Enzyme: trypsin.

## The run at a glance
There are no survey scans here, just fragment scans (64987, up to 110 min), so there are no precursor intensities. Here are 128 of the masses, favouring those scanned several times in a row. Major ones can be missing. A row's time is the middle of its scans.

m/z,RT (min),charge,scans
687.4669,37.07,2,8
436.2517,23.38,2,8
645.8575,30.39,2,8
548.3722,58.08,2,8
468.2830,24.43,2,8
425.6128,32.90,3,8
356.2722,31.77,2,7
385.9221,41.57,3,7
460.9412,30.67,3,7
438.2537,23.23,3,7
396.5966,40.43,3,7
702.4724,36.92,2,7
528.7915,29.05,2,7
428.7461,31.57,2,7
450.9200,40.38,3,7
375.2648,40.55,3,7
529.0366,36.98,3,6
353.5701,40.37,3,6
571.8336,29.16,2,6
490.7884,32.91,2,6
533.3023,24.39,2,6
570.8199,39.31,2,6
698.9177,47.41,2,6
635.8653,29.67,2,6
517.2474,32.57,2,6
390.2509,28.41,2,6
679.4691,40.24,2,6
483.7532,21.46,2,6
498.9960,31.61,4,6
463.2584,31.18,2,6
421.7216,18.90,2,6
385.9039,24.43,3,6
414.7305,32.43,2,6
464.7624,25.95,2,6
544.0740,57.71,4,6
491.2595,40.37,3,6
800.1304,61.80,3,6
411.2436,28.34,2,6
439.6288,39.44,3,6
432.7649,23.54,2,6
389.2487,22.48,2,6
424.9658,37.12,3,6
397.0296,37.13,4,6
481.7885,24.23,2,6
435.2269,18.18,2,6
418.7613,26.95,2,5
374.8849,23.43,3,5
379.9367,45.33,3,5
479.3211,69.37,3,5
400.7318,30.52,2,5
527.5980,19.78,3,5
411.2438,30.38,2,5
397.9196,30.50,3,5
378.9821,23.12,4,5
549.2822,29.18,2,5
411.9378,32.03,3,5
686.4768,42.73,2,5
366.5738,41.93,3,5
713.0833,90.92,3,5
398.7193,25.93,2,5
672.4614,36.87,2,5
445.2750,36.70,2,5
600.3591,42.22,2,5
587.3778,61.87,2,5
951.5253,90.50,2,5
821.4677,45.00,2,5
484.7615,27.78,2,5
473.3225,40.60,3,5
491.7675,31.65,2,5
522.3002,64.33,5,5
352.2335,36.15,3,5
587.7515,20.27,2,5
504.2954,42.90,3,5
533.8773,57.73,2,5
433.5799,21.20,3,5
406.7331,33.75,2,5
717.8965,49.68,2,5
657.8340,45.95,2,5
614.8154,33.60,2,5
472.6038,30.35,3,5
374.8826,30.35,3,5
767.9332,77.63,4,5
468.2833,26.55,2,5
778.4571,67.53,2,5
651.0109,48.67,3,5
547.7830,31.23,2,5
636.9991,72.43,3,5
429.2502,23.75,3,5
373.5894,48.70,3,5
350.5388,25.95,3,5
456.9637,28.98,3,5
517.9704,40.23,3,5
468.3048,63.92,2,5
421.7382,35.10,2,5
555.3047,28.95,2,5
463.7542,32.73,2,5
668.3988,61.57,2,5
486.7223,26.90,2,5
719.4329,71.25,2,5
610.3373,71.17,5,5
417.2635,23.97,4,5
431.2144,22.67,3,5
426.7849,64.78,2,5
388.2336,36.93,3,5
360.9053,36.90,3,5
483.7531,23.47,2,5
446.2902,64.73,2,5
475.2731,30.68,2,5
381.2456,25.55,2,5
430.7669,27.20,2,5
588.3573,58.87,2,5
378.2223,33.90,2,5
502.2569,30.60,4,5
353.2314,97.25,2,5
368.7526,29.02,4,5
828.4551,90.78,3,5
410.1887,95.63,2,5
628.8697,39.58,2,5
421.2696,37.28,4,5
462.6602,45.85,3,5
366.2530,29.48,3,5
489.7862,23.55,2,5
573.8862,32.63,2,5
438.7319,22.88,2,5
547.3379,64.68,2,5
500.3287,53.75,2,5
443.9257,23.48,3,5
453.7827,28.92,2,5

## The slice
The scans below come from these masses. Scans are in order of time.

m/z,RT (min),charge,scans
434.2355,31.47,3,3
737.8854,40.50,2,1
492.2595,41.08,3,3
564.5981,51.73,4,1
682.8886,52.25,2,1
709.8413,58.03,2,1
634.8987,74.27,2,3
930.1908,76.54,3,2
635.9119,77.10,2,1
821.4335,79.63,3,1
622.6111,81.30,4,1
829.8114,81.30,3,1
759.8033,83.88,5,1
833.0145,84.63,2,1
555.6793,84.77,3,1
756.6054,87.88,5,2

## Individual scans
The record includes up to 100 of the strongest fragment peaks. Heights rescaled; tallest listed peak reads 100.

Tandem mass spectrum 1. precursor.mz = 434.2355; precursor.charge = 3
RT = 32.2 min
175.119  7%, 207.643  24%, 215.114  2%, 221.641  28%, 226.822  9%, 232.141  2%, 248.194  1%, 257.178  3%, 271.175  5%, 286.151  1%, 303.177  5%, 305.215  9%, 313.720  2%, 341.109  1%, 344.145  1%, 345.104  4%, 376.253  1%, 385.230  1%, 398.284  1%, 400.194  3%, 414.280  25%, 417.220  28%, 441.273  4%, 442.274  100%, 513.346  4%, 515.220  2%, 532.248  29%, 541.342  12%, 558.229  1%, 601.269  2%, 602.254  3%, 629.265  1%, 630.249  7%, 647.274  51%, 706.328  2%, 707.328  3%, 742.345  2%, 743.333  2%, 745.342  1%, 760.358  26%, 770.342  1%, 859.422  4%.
Interpretation: (+304.21)-HVLN(+0.98)DNAGR
Chance of being right: 99%
Fragment matches: 175.119 [y1]; 232.141 [y2]; 303.177 [y3]; 417.220 [y4]; 532.248 [y5]; 647.274 [y6]; 760.358 [y7]; 859.422 [y8]; 442.274 [b1]; 221.641 [b1++]; 541.342 [b2]; 271.175 [b2++]; 385.230 [b4++]; 215.114 [y2-NH3]; 286.151 [y3-NH3]; 400.194 [y4-NH3]; 515.220 [y5-NH3]; 629.265 [y6-H2O]; 630.249 [y6-NH3]; 742.345 [y7-H2O]; 743.333 [y7-NH3]; 414.280 [a1]; 513.346 [a2]; 344.145 [LN(+0.98)D internal]; 345.104 [N(+0.98)DN internal]; 305.215 [whole tag]

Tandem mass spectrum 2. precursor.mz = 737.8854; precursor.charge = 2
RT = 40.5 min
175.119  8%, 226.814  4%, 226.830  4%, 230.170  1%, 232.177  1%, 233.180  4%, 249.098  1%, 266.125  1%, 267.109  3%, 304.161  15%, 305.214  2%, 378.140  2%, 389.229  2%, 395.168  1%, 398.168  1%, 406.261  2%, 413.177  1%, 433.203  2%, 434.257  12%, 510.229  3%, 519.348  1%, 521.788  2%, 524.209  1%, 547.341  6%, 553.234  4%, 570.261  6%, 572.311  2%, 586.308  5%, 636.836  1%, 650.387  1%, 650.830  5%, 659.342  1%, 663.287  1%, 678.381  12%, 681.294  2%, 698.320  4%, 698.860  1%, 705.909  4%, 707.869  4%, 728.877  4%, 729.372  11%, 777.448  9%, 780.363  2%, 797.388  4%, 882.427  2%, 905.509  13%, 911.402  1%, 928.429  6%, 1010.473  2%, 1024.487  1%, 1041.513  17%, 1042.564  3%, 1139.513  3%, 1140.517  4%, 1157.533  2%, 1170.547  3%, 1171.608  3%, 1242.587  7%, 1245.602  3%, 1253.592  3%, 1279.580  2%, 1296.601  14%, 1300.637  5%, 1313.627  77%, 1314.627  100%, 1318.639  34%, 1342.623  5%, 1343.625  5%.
Interpretation: (+304.21)-ELMVQHEER
Chance of being right: 99%
Fragment matches: 175.119 [y1]; 304.161 [y2]; 433.203 [y3]; 570.261 [y4]; 698.320 [y5]; 797.388 [y6]; 928.429 [y7]; 1041.513 [y8]; 434.257 [b1]; 547.341 [b2]; 678.381 [b3]; 777.448 [b4]; 905.509 [b5]; 1042.564 [b6]; 521.788 [b6++]; 1171.608 [b7]; 586.308 [b7++]; 650.830 [b8++]; 553.234 [y4-NH3]; 681.294 [y5-NH3]; 780.363 [y6-NH3]; 911.402 [y7-NH3]; 1024.487 [y8-NH3]; 406.261 [a1]; 519.348 [a2]; 650.387 [a3]; 728.877 [precursor-H2O++]; 729.372 [precursor-NH3++]; 395.168 [QHE internal]; 524.209 [QHEE internal]; 305.214 [whole tag]

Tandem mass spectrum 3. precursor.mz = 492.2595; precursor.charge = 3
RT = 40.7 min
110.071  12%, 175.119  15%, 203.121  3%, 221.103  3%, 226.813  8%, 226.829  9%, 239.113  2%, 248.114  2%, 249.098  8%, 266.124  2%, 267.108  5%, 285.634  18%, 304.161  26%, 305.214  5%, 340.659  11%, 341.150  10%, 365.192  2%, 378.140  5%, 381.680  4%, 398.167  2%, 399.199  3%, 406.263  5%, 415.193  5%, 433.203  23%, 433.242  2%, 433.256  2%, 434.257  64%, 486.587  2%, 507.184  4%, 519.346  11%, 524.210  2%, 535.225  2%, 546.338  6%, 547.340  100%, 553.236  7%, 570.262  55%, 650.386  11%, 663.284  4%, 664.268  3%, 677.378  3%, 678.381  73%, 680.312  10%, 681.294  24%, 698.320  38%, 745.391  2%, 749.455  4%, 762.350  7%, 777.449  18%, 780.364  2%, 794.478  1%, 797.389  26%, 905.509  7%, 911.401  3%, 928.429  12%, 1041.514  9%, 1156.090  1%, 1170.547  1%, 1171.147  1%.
Same neutral mass as scan 2, at another charge and at about the same time. Recurring here: scan 2's y1, y2, y3, y4, y5, y6, y7 and y8.
Interpretation: (+304.21)-ELMVQHEER
Chance of being right: 99%
Fragment matches: 175.119 [y1]; 304.161 [y2]; 433.203 [y3]; 570.262 [y4]; 285.634 [y4++]; 698.320 [y5]; 797.389 [y6]; 399.199 [y6++]; 928.429 [y7]; 1041.514 [y8]; 434.257 [b1]; 547.340 [b2]; 678.381 [b3]; 777.449 [b4]; 905.509 [b5]; 415.193 [y3-H2O]; 553.236 [y4-NH3]; 680.312 [y5-H2O]; 681.294 [y5-NH3]; 340.659 [y5-H2O++]; 341.150 [y5-NH3++]; 780.364 [y6-NH3]; 911.401 [y7-NH3]; 406.263 [a1]; 519.346 [a2]; 650.386 [a3]; 749.455 [a4]; 486.587 [precursor-NH3+++]; 239.113 [HE-CO internal]; 249.098 [HE-H2O internal]; 266.124 [QH internal]; 267.108 [HE internal]; 365.192 [VQH internal]; 524.210 [QHEE internal]; 110.071 [imm(H)]; 305.214 [whole tag]

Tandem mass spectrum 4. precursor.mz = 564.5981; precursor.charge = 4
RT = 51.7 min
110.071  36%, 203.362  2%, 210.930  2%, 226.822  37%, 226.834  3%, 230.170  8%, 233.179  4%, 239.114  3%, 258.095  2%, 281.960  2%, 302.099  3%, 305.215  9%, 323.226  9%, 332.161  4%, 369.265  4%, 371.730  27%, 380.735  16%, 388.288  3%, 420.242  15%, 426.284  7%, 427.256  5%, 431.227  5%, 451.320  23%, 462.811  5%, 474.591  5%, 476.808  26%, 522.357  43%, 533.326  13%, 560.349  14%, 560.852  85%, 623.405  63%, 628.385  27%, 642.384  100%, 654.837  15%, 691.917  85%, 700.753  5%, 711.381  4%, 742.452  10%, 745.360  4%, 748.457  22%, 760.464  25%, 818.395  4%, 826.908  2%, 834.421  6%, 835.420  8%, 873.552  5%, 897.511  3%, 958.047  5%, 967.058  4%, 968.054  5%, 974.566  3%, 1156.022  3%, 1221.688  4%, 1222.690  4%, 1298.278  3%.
Interpretation: (+304.21)-K(+304.21)NTPAYVIHTAK(+304.21)
Chance of being right: 99%
Fragment matches: 451.320 [y1]; 522.357 [y2]; 623.405 [y3]; 760.464 [y4]; 380.735 [y4++]; 873.552 [y5]; 369.265 [b1++]; 426.284 [b2++]; 476.808 [b3++]; 560.852 [b5++]; 642.384 [b6++]; 691.917 [b7++]; 748.457 [b8++]; 742.452 [y4-H2O]; 371.730 [y4-H2O++]; 239.114 [HT internal]; 332.161 [PAY internal]; 431.227 [PAYV internal]; 110.071 [imm(H)]; 305.215 [whole tag]

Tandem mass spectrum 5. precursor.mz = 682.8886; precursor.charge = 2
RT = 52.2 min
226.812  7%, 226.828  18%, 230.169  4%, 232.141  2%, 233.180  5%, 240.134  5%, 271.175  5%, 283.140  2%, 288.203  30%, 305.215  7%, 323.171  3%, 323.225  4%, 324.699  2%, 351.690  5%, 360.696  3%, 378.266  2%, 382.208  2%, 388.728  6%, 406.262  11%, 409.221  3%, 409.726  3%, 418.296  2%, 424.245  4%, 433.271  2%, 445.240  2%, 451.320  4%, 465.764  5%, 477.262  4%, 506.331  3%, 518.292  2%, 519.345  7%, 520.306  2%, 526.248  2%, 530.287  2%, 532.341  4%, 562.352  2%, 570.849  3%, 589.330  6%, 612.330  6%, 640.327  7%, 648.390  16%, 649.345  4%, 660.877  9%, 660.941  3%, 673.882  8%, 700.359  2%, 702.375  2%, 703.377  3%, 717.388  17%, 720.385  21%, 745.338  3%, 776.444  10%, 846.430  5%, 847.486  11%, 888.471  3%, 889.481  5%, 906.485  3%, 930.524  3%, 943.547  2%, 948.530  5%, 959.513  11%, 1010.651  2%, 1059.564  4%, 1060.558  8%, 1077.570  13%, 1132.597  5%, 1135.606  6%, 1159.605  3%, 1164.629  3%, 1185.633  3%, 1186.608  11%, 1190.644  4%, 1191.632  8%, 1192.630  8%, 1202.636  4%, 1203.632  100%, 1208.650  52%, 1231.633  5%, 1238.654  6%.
Interpretation: (+304.21)-TLEQATEIR
Chance of being right: 99%
Fragment matches: 288.203 [y2]; 518.292 [y4]; 589.330 [y5]; 717.388 [y6]; 846.430 [y7]; 959.513 [y8]; 406.262 [b1]; 519.345 [b2]; 648.390 [b3]; 776.444 [b4]; 847.486 [b5]; 948.530 [b6]; 1077.570 [b7]; 271.175 [y2-NH3]; 700.359 [y6-NH3]; 930.524 [b6-H2O]; 1059.564 [b7-H2O]; 378.266 [a1]; 673.882 [precursor-H2O++]; 305.215 [whole tag]

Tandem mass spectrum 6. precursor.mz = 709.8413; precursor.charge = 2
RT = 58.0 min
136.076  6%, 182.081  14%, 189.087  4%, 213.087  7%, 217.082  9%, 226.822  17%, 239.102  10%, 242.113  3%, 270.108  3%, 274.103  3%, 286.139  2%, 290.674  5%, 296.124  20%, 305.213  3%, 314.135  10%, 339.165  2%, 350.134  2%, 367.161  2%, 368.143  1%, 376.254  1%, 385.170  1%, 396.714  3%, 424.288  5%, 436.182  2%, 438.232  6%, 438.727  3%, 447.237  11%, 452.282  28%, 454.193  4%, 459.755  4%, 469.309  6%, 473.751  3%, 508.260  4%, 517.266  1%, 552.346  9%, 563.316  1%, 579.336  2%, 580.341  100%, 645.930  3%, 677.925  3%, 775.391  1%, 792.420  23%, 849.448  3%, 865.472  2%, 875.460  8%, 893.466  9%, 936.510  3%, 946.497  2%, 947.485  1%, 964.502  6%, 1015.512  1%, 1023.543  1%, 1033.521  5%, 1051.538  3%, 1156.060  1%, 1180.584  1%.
Interpretation: (+304.21)-FQPDTASEGY
Chance of being right: 99%
Fragment matches: 182.081 [y1]; 239.102 [y2]; 368.143 [y3]; 452.282 [b1]; 580.341 [b2]; 792.420 [b4]; 893.466 [b5]; 964.502 [b6]; 1051.538 [b7]; 1180.584 [b8]; 350.134 [y3-H2O]; 563.316 [b2-NH3]; 775.391 [b4-NH3]; 875.460 [b5-H2O]; 946.497 [b6-H2O]; 947.485 [b6-NH3]; 1033.521 [b7-H2O]; 424.288 [a1]; 552.346 [a2]; 865.472 [a5]; 936.510 [a6]; 1023.543 [a7]; 189.087 [DT-CO internal]; 213.087 [PD internal]; 217.082 [DT internal]; 274.103 [SEG internal]; 296.124 [PDT-H2O internal]; 314.135 [PDT internal]; 385.170 [PDTA internal]; 136.076 [imm(Y)]; 305.213 [whole tag]

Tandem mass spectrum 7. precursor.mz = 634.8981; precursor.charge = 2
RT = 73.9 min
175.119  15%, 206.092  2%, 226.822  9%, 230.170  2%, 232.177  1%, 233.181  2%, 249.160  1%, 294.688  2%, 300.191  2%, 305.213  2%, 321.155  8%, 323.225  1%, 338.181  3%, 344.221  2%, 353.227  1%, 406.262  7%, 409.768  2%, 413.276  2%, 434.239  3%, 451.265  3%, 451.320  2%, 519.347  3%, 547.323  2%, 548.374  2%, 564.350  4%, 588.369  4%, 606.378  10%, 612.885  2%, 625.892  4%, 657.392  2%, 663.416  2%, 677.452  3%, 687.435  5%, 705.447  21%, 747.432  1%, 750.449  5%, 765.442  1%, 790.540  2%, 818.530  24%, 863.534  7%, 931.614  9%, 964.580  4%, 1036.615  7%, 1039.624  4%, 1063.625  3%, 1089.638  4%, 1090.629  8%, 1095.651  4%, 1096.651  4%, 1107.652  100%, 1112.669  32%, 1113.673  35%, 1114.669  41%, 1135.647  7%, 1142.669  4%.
Interpretation: (+304.21)-TISVLIYR
Chance of being right: 99%
Fragment matches: 175.119 [y1]; 338.181 [y2]; 451.265 [y3]; 564.350 [y4]; 663.416 [y5]; 750.449 [y6]; 863.534 [y7]; 406.262 [b1]; 519.347 [b2]; 606.378 [b3]; 705.447 [b4]; 818.530 [b5]; 931.614 [b6]; 321.155 [y2-NH3]; 434.239 [y3-NH3]; 547.323 [y4-NH3]; 588.369 [b3-H2O]; 687.435 [b4-H2O]; 677.452 [a4]; 790.540 [a5]; 625.892 [precursor-H2O++]; 300.191 [ISV internal]; 413.276 [ISVL internal]; 305.213 [whole tag]

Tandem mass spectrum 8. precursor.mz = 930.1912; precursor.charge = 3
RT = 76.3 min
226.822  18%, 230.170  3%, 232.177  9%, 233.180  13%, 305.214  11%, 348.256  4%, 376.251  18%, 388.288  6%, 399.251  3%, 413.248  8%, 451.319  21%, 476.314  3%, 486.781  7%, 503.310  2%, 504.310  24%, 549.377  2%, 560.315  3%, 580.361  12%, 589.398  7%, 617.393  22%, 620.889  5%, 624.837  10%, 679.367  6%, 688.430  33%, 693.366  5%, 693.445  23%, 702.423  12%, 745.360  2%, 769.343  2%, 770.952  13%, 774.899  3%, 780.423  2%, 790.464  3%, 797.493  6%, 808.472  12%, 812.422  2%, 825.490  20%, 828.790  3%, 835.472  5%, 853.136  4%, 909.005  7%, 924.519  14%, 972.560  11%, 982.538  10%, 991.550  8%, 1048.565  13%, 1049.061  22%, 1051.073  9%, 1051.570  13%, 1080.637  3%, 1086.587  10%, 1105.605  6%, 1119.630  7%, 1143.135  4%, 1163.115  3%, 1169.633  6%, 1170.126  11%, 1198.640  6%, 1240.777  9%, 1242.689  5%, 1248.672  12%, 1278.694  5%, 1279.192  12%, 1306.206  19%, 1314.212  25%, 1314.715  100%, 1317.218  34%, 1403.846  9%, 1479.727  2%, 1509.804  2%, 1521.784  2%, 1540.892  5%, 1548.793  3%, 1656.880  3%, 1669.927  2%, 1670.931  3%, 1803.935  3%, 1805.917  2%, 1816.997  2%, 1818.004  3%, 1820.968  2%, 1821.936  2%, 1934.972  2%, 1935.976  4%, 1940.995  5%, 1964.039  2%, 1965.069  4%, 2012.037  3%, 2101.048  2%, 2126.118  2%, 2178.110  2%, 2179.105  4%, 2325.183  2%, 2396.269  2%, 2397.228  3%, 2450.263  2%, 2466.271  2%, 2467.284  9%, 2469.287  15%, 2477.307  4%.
Interpretation: (+304.21)-AQIAHFFEHYK(+304.21)DLEK(+304.21)
Chance of being right: 99%
Fragment matches: 451.319 [y1]; 580.361 [y2]; 693.445 [y3]; 808.472 [y4]; 1240.777 [y5]; 620.889 [y5++]; 1403.846 [y6]; 702.423 [y6++]; 1540.892 [y7]; 770.952 [y7++]; 1669.927 [y8]; 835.472 [y8++]; 1816.997 [y9]; 909.005 [y9++]; 982.538 [y10++]; 1051.073 [y11++]; 1086.587 [y12++]; 1143.135 [y13++]; 376.251 [b1]; 504.310 [b2]; 617.393 [b3]; 688.430 [b4]; 825.490 [b5]; 413.248 [b5++]; 972.560 [b6]; 486.781 [b6++]; 1119.630 [b7]; 560.315 [b7++]; 1248.672 [b8]; 624.837 [b8++]; 693.366 [b9++]; 1548.793 [b10]; 774.899 [b10++]; 1048.565 [b12++]; 1169.633 [b14++]; 790.464 [y4-H2O]; 2396.269 [y14-NH3]; 1198.640 [y14-NH3++]; 348.256 [a1]; 476.314 [a2]; 589.398 [a3]; 797.493 [a5]; 924.519 [precursor-NH3+++]; 305.214 [whole tag]; 1049.061 [b12++ iso1]; 1051.570 [y11++ iso1]; 1170.126 [b14++ iso1]; 1670.931 [y8 iso1]; 1818.004 [y9 iso1]

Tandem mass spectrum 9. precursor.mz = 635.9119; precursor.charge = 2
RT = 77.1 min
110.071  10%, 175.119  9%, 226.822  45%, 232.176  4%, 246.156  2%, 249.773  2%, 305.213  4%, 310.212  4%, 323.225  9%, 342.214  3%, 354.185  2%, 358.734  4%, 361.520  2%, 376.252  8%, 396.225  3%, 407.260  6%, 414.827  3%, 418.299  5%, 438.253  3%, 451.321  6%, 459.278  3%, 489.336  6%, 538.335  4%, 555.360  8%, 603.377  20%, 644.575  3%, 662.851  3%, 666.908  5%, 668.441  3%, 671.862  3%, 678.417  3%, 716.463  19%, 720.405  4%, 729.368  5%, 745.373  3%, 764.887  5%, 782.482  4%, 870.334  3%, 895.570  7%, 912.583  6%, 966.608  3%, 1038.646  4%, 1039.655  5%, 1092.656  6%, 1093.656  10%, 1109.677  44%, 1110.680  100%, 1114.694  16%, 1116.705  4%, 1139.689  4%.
Interpretation: (+304.21)-ALNLPVLAR
Chance of being right: 99%
Fragment matches: 175.119 [y1]; 246.156 [y2]; 555.360 [y5]; 668.441 [y6]; 782.482 [y7]; 895.570 [y8]; 376.252 [b1]; 489.336 [b2]; 603.377 [b3]; 716.463 [b4]; 912.583 [b6]; 342.214 [y3-NH3]; 538.335 [y5-NH3]; 310.212 [LPV internal]; 305.213 [whole tag]

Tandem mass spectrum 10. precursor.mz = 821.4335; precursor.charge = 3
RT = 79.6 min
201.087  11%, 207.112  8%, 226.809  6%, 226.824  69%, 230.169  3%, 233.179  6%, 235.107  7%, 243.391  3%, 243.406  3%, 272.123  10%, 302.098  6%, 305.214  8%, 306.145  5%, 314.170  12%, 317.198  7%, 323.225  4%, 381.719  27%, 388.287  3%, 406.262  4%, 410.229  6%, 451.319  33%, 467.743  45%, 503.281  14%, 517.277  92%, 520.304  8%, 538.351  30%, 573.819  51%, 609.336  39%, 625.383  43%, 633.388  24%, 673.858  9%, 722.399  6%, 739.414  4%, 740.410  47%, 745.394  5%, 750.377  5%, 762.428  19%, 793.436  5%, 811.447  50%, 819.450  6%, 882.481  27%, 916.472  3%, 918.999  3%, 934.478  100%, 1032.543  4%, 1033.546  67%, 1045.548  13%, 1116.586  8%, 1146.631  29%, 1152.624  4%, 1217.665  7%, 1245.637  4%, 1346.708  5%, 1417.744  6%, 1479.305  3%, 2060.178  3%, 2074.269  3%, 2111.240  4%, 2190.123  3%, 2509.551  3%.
Interpretation: (+304.21)-TNLEGDVLAQ(+0.98)AYAADSSK(+304.21)
Chance of being right: 99%
Fragment matches: 451.319 [y1]; 538.351 [y2]; 625.383 [y3]; 740.410 [y4]; 811.447 [y5]; 882.481 [y6]; 1045.548 [y7]; 1116.586 [y8]; 406.262 [b1]; 520.304 [b2]; 633.388 [b3]; 762.428 [b4]; 819.450 [b5]; 934.478 [b6]; 1033.546 [b7]; 1146.631 [b8]; 1217.665 [b9]; 1346.708 [b10]; 1417.744 [b11]; 722.399 [y4-H2O]; 793.436 [y5-H2O]; 503.281 [b2-NH3]; 916.472 [b6-H2O]; 201.087 [AQ(+0.98) internal]; 207.112 [AY-CO internal]; 235.107 [AY internal]; 272.123 [GDV internal]; 302.098 [EGD internal]; 306.145 [AYA internal]; 314.170 [LAQ(+0.98) internal]; 305.214 [whole tag]

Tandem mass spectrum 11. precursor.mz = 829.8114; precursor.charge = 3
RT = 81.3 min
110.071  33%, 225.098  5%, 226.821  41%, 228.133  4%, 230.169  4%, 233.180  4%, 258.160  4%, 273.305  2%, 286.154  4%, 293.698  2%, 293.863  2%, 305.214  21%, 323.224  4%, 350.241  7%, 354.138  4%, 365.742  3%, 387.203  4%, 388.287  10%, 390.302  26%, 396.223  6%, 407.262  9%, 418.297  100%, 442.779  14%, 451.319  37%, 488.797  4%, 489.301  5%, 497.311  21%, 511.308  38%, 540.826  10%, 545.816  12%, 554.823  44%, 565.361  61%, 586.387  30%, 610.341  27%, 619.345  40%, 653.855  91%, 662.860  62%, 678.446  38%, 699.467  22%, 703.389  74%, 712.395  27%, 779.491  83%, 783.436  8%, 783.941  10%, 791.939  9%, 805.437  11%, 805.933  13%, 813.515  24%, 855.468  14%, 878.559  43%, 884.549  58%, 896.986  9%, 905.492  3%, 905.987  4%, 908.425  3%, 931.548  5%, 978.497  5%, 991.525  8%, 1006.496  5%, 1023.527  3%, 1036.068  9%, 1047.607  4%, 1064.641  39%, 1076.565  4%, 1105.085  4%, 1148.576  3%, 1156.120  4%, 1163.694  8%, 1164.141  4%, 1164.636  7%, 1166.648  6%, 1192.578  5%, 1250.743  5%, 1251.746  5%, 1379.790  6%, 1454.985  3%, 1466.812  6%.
Interpretation: (+304.21)-IPALNAHSESVWVTLNK(+304.21)
Chance of being right: 99%
Fragment matches: 451.319 [y1]; 565.361 [y2]; 678.446 [y3]; 779.491 [y4]; 878.559 [y5]; 1064.641 [y6]; 1250.743 [y8]; 1379.790 [y9]; 1466.812 [y10]; 418.297 [b1]; 586.387 [b3]; 699.467 [b4]; 813.515 [b5]; 884.549 [b6]; 511.308 [b7++]; 554.823 [b8++]; 619.345 [b9++]; 662.860 [b10++]; 712.395 [b11++]; 805.437 [b12++]; 905.492 [b14++]; 1047.607 [y6-NH3]; 545.816 [b8-H2O++]; 610.341 [b9-H2O++]; 653.855 [b10-H2O++]; 703.389 [b11-H2O++]; 896.986 [b14-NH3++]; 390.302 [a1]; 225.098 [HS internal]; 228.133 [LN internal]; 258.160 [VW-CO internal]; 286.154 [VW internal]; 354.138 [HSE internal]; 387.203 [WVT internal]; 396.223 [PALN internal]; 110.071 [imm(H)]; 305.214 [whole tag]; 805.933 [b12++ iso1]; 905.987 [b14++ iso1]; 1251.746 [y8 iso1]

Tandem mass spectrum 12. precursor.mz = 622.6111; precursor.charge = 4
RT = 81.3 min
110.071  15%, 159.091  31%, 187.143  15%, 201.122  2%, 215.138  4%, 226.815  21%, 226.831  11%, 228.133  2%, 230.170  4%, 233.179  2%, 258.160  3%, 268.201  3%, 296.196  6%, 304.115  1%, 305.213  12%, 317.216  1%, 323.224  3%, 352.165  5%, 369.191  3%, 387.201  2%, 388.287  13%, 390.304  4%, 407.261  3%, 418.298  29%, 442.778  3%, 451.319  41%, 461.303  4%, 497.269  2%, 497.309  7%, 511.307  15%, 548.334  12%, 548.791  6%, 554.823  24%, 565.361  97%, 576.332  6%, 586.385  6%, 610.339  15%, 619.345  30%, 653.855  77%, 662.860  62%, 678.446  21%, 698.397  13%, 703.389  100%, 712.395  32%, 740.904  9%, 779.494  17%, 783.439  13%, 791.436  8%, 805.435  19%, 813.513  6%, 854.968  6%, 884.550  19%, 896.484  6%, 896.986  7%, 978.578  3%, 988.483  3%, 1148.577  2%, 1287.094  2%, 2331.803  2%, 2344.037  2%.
Same neutral mass as scan 11, in a different charge state and at about the same time. The peaks in common include that scan's b9++, b10++, b11++, b12++, y1, y2, y3 and y4.
Interpretation: (+304.21)-IPALNAHSESVWVTLNK(+304.21)
Chance of being right: 99%
Fragment matches: 451.319 [y1]; 565.361 [y2]; 678.446 [y3]; 779.494 [y4]; 418.298 [b1]; 586.385 [b3]; 813.513 [b5]; 884.550 [b6]; 511.307 [b7++]; 554.823 [b8++]; 619.345 [b9++]; 662.860 [b10++]; 712.395 [b11++]; 805.435 [b12++]; 854.968 [b13++]; 548.334 [y2-NH3]; 610.339 [b9-H2O++]; 653.855 [b10-H2O++]; 703.389 [b11-H2O++]; 896.484 [b14-H2O++]; 896.986 [b14-NH3++]; 390.304 [a1]; 187.143 [TL-CO internal]; 201.122 [VT internal]; 215.138 [TL internal]; 228.133 [LN internal]; 304.115 [SES internal]; 369.191 [WVT-H2O internal]; 387.201 [WVT internal]; 110.071 [imm(H)]; 159.091 [imm(W)]; 305.213 [whole tag]

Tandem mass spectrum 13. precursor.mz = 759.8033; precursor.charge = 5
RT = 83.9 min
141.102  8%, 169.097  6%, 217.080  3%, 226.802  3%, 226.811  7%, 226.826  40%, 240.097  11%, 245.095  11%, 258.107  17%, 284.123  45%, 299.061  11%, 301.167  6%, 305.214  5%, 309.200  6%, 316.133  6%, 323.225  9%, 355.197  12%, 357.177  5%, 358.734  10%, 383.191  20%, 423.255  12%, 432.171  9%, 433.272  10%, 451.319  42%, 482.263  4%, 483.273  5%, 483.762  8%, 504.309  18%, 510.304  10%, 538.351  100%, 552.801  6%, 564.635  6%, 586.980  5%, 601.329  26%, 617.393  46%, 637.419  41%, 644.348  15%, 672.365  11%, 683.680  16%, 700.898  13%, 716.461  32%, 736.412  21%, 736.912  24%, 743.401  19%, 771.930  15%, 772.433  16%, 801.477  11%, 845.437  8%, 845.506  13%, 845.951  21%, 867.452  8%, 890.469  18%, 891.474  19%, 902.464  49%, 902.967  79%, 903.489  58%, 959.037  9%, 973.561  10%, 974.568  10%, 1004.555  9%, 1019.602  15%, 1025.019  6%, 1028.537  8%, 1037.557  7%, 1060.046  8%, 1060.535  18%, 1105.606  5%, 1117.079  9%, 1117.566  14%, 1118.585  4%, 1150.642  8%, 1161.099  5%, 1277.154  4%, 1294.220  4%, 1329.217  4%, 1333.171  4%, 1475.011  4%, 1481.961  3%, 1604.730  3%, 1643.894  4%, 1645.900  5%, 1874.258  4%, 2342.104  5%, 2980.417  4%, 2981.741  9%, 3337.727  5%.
Interpretation: (+304.21)-TFAQDVALHIAAM(+15.99)NPM(+15.99)AISSEQIPADVVSK(+304.21)
Chance of being right: 90%
Fragment matches: 451.319 [y1]; 538.351 [y2]; 637.419 [y3]; 1019.602 [y7]; 510.304 [y7++]; 867.452 [b5]; 1037.557 [b7]; 1150.642 [b8]; 644.348 [b9++]; 700.898 [b10++]; 736.412 [b11++]; 771.930 [b12++]; 902.464 [b14++]; 284.123 [PAD internal]; 316.133 [PM(+15.99)A internal]; 383.191 [PADV internal]; 432.171 [SSEQ internal]; 482.263 [PADVV internal]; 305.214 [whole tag]; 736.912 [b11++ iso1]; 772.433 [b12++ iso1]; 902.967 [b14++ iso1]

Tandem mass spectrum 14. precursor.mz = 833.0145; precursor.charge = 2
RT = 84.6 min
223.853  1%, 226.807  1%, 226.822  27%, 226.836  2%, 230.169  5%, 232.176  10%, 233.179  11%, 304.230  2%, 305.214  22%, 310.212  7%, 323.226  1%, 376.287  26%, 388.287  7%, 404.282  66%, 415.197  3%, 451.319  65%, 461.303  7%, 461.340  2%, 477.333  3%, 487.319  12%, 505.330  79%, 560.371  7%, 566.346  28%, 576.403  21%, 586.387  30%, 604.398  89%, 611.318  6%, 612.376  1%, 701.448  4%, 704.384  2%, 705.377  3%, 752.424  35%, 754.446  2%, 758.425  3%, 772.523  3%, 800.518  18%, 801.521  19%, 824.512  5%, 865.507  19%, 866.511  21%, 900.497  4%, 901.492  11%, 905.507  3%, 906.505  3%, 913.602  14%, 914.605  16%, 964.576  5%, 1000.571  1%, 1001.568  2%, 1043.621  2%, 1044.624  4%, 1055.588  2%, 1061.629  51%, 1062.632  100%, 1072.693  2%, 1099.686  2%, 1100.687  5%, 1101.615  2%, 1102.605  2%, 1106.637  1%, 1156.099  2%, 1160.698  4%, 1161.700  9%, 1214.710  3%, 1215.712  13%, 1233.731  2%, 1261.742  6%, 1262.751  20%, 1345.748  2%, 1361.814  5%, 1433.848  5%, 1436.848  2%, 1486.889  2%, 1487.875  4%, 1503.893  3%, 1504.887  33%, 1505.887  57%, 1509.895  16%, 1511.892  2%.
Interpretation: (+304.21)-VTVPVLWDK(+304.21)
Chance of being right: 99%
Fragment matches: 451.319 [y1]; 566.346 [y2]; 752.424 [y3]; 865.507 [y4]; 964.576 [y5]; 1061.629 [y6]; 1160.698 [y7]; 1261.742 [y8]; 404.282 [b1]; 505.330 [b2]; 604.398 [b3]; 701.448 [b4]; 800.518 [b5]; 913.602 [b6]; 1099.686 [b7]; 1214.710 [b8]; 1043.621 [y6-H2O]; 487.319 [b2-H2O]; 586.387 [b3-H2O]; 376.287 [a1]; 477.333 [a2]; 576.403 [a3]; 772.523 [a5]; 310.212 [PVL internal]; 415.197 [LWD internal]; 611.318 [PVLWD internal]; 305.214 [whole tag]; 866.511 [y4 iso1]; 914.605 [b6 iso1]

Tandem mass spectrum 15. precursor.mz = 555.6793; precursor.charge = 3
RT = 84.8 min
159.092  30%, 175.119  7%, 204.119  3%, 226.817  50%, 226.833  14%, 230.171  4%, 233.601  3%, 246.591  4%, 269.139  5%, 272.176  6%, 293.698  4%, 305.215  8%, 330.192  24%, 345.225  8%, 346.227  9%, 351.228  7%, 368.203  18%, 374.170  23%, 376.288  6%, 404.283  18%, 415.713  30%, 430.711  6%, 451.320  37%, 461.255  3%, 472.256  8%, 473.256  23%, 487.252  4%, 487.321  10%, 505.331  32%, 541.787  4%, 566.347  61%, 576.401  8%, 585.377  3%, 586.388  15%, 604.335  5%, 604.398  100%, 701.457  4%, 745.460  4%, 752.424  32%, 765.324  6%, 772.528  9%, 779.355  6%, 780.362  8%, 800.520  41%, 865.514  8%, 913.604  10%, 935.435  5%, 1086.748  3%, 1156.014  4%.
Same neutral mass as scan 14, in a different charge state and at about the same time. Recurring here: scan 14's b3, b4, b5, b6, y1, y2, y3 and y4.
Interpretation: (+304.21)-VTVPVLWDK(+304.21)
Chance of being right: 99%
Fragment matches: 451.320 [y1]; 566.347 [y2]; 752.424 [y3]; 865.514 [y4]; 404.283 [b1]; 505.331 [b2]; 604.398 [b3]; 701.457 [b4]; 800.520 [b5]; 913.604 [b6]; 368.203 [y3-NH3++]; 487.321 [b2-H2O]; 586.388 [b3-H2O]; 376.288 [a1]; 576.401 [a3]; 772.528 [a5]; 159.092 [imm(W)]; 305.215 [whole tag]

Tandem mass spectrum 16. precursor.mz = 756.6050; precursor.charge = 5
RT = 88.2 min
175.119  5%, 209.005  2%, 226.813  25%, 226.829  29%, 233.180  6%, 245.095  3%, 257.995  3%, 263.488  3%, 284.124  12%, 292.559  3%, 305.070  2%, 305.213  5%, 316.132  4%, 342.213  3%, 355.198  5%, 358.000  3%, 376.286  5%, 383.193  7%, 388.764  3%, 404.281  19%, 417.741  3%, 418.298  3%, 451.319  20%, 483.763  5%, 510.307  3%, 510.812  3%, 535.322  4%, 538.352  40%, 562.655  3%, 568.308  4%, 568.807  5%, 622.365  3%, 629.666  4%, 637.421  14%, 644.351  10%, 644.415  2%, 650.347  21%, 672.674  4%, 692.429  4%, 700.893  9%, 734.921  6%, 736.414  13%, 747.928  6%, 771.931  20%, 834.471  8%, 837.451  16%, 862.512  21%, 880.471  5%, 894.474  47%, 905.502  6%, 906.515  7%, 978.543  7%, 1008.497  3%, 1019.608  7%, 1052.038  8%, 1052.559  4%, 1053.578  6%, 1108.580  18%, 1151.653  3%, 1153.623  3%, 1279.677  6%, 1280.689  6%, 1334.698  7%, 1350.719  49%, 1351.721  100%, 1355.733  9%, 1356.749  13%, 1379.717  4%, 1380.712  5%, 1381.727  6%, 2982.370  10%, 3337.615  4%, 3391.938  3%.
Compared with scan 13, this peptide measures about 15.99 Da lighter. The peaks in common include scan 13's b10++, b11++, b12++, y1, y2, y3, y7 and y7++. Moved by the same mass, divided by the ion's charge: scan 13's b14++ to 894.474.
Interpretation: (+304.21)-TFAQDVALHIAAMNPM(+15.99)AISSEQIPADVVSK(+304.21)
Chance of being right: 90%
Fragment matches: 451.319 [y1]; 538.352 [y2]; 637.421 [y3]; 1019.608 [y7]; 510.307 [y7++]; 1052.559 [y27+++]; 644.351 [b9++]; 700.893 [b10++]; 736.414 [b11++]; 771.931 [b12++]; 837.451 [b13++]; 894.474 [b14++]; 1052.038 [b17++]; 1108.580 [b18++]; 1380.712 [b23++]; 622.365 [y9-NH3++]; 535.322 [b2-H2O]; 284.124 [PAD internal]; 316.132 [PM(+15.99)A internal]; 383.193 [PADV internal]; 305.213 [whole tag]; 510.812 [y7++ iso1]
Likely also present: (+304.21)-VMDLAAFTLAR, charge 2, m/z 756.43; its peaks: 175.119 [y1]; 650.347 [b3]; 834.471 [b5]; 862.512 [y8]; 1153.623 [b8]

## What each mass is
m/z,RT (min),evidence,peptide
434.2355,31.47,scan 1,(+304.21)-HVLN(+0.98)DNAGR
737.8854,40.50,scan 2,(+304.21)-ELMVQHEER
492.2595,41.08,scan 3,(+304.21)-ELMVQHEER
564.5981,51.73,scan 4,(+304.21)-K(+304.21)NTPAYVIHTAK(+304.21)
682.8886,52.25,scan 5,(+304.21)-TLEQATEIR
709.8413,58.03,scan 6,(+304.21)-FQPDTASEGY
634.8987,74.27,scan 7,(+304.21)-TISVLIYR
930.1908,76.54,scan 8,(+304.21)-AQIAHFFEHYK(+304.21)DLEK(+304.21)
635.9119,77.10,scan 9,(+304.21)-ALNLPVLAR
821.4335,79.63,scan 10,(+304.21)-TNLEGDVLAQ(+0.98)AYAADSSK(+304.21)
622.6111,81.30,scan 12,(+304.21)-IPALNAHSESVWVTLNK(+304.21)
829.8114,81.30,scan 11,(+304.21)-IPALNAHSESVWVTLNK(+304.21)
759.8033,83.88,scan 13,(+304.21)-TFAQDVALHIAAM(+15.99)NPM(+15.99)AISSEQIPADVVSK(+304.21)
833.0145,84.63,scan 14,(+304.21)-VTVPVLWDK(+304.21)
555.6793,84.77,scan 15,(+304.21)-VTVPVLWDK(+304.21)
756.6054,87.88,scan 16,(+304.21)-TFAQDVALHIAAMNPM(+15.99)AISSEQIPADVVSK(+304.21)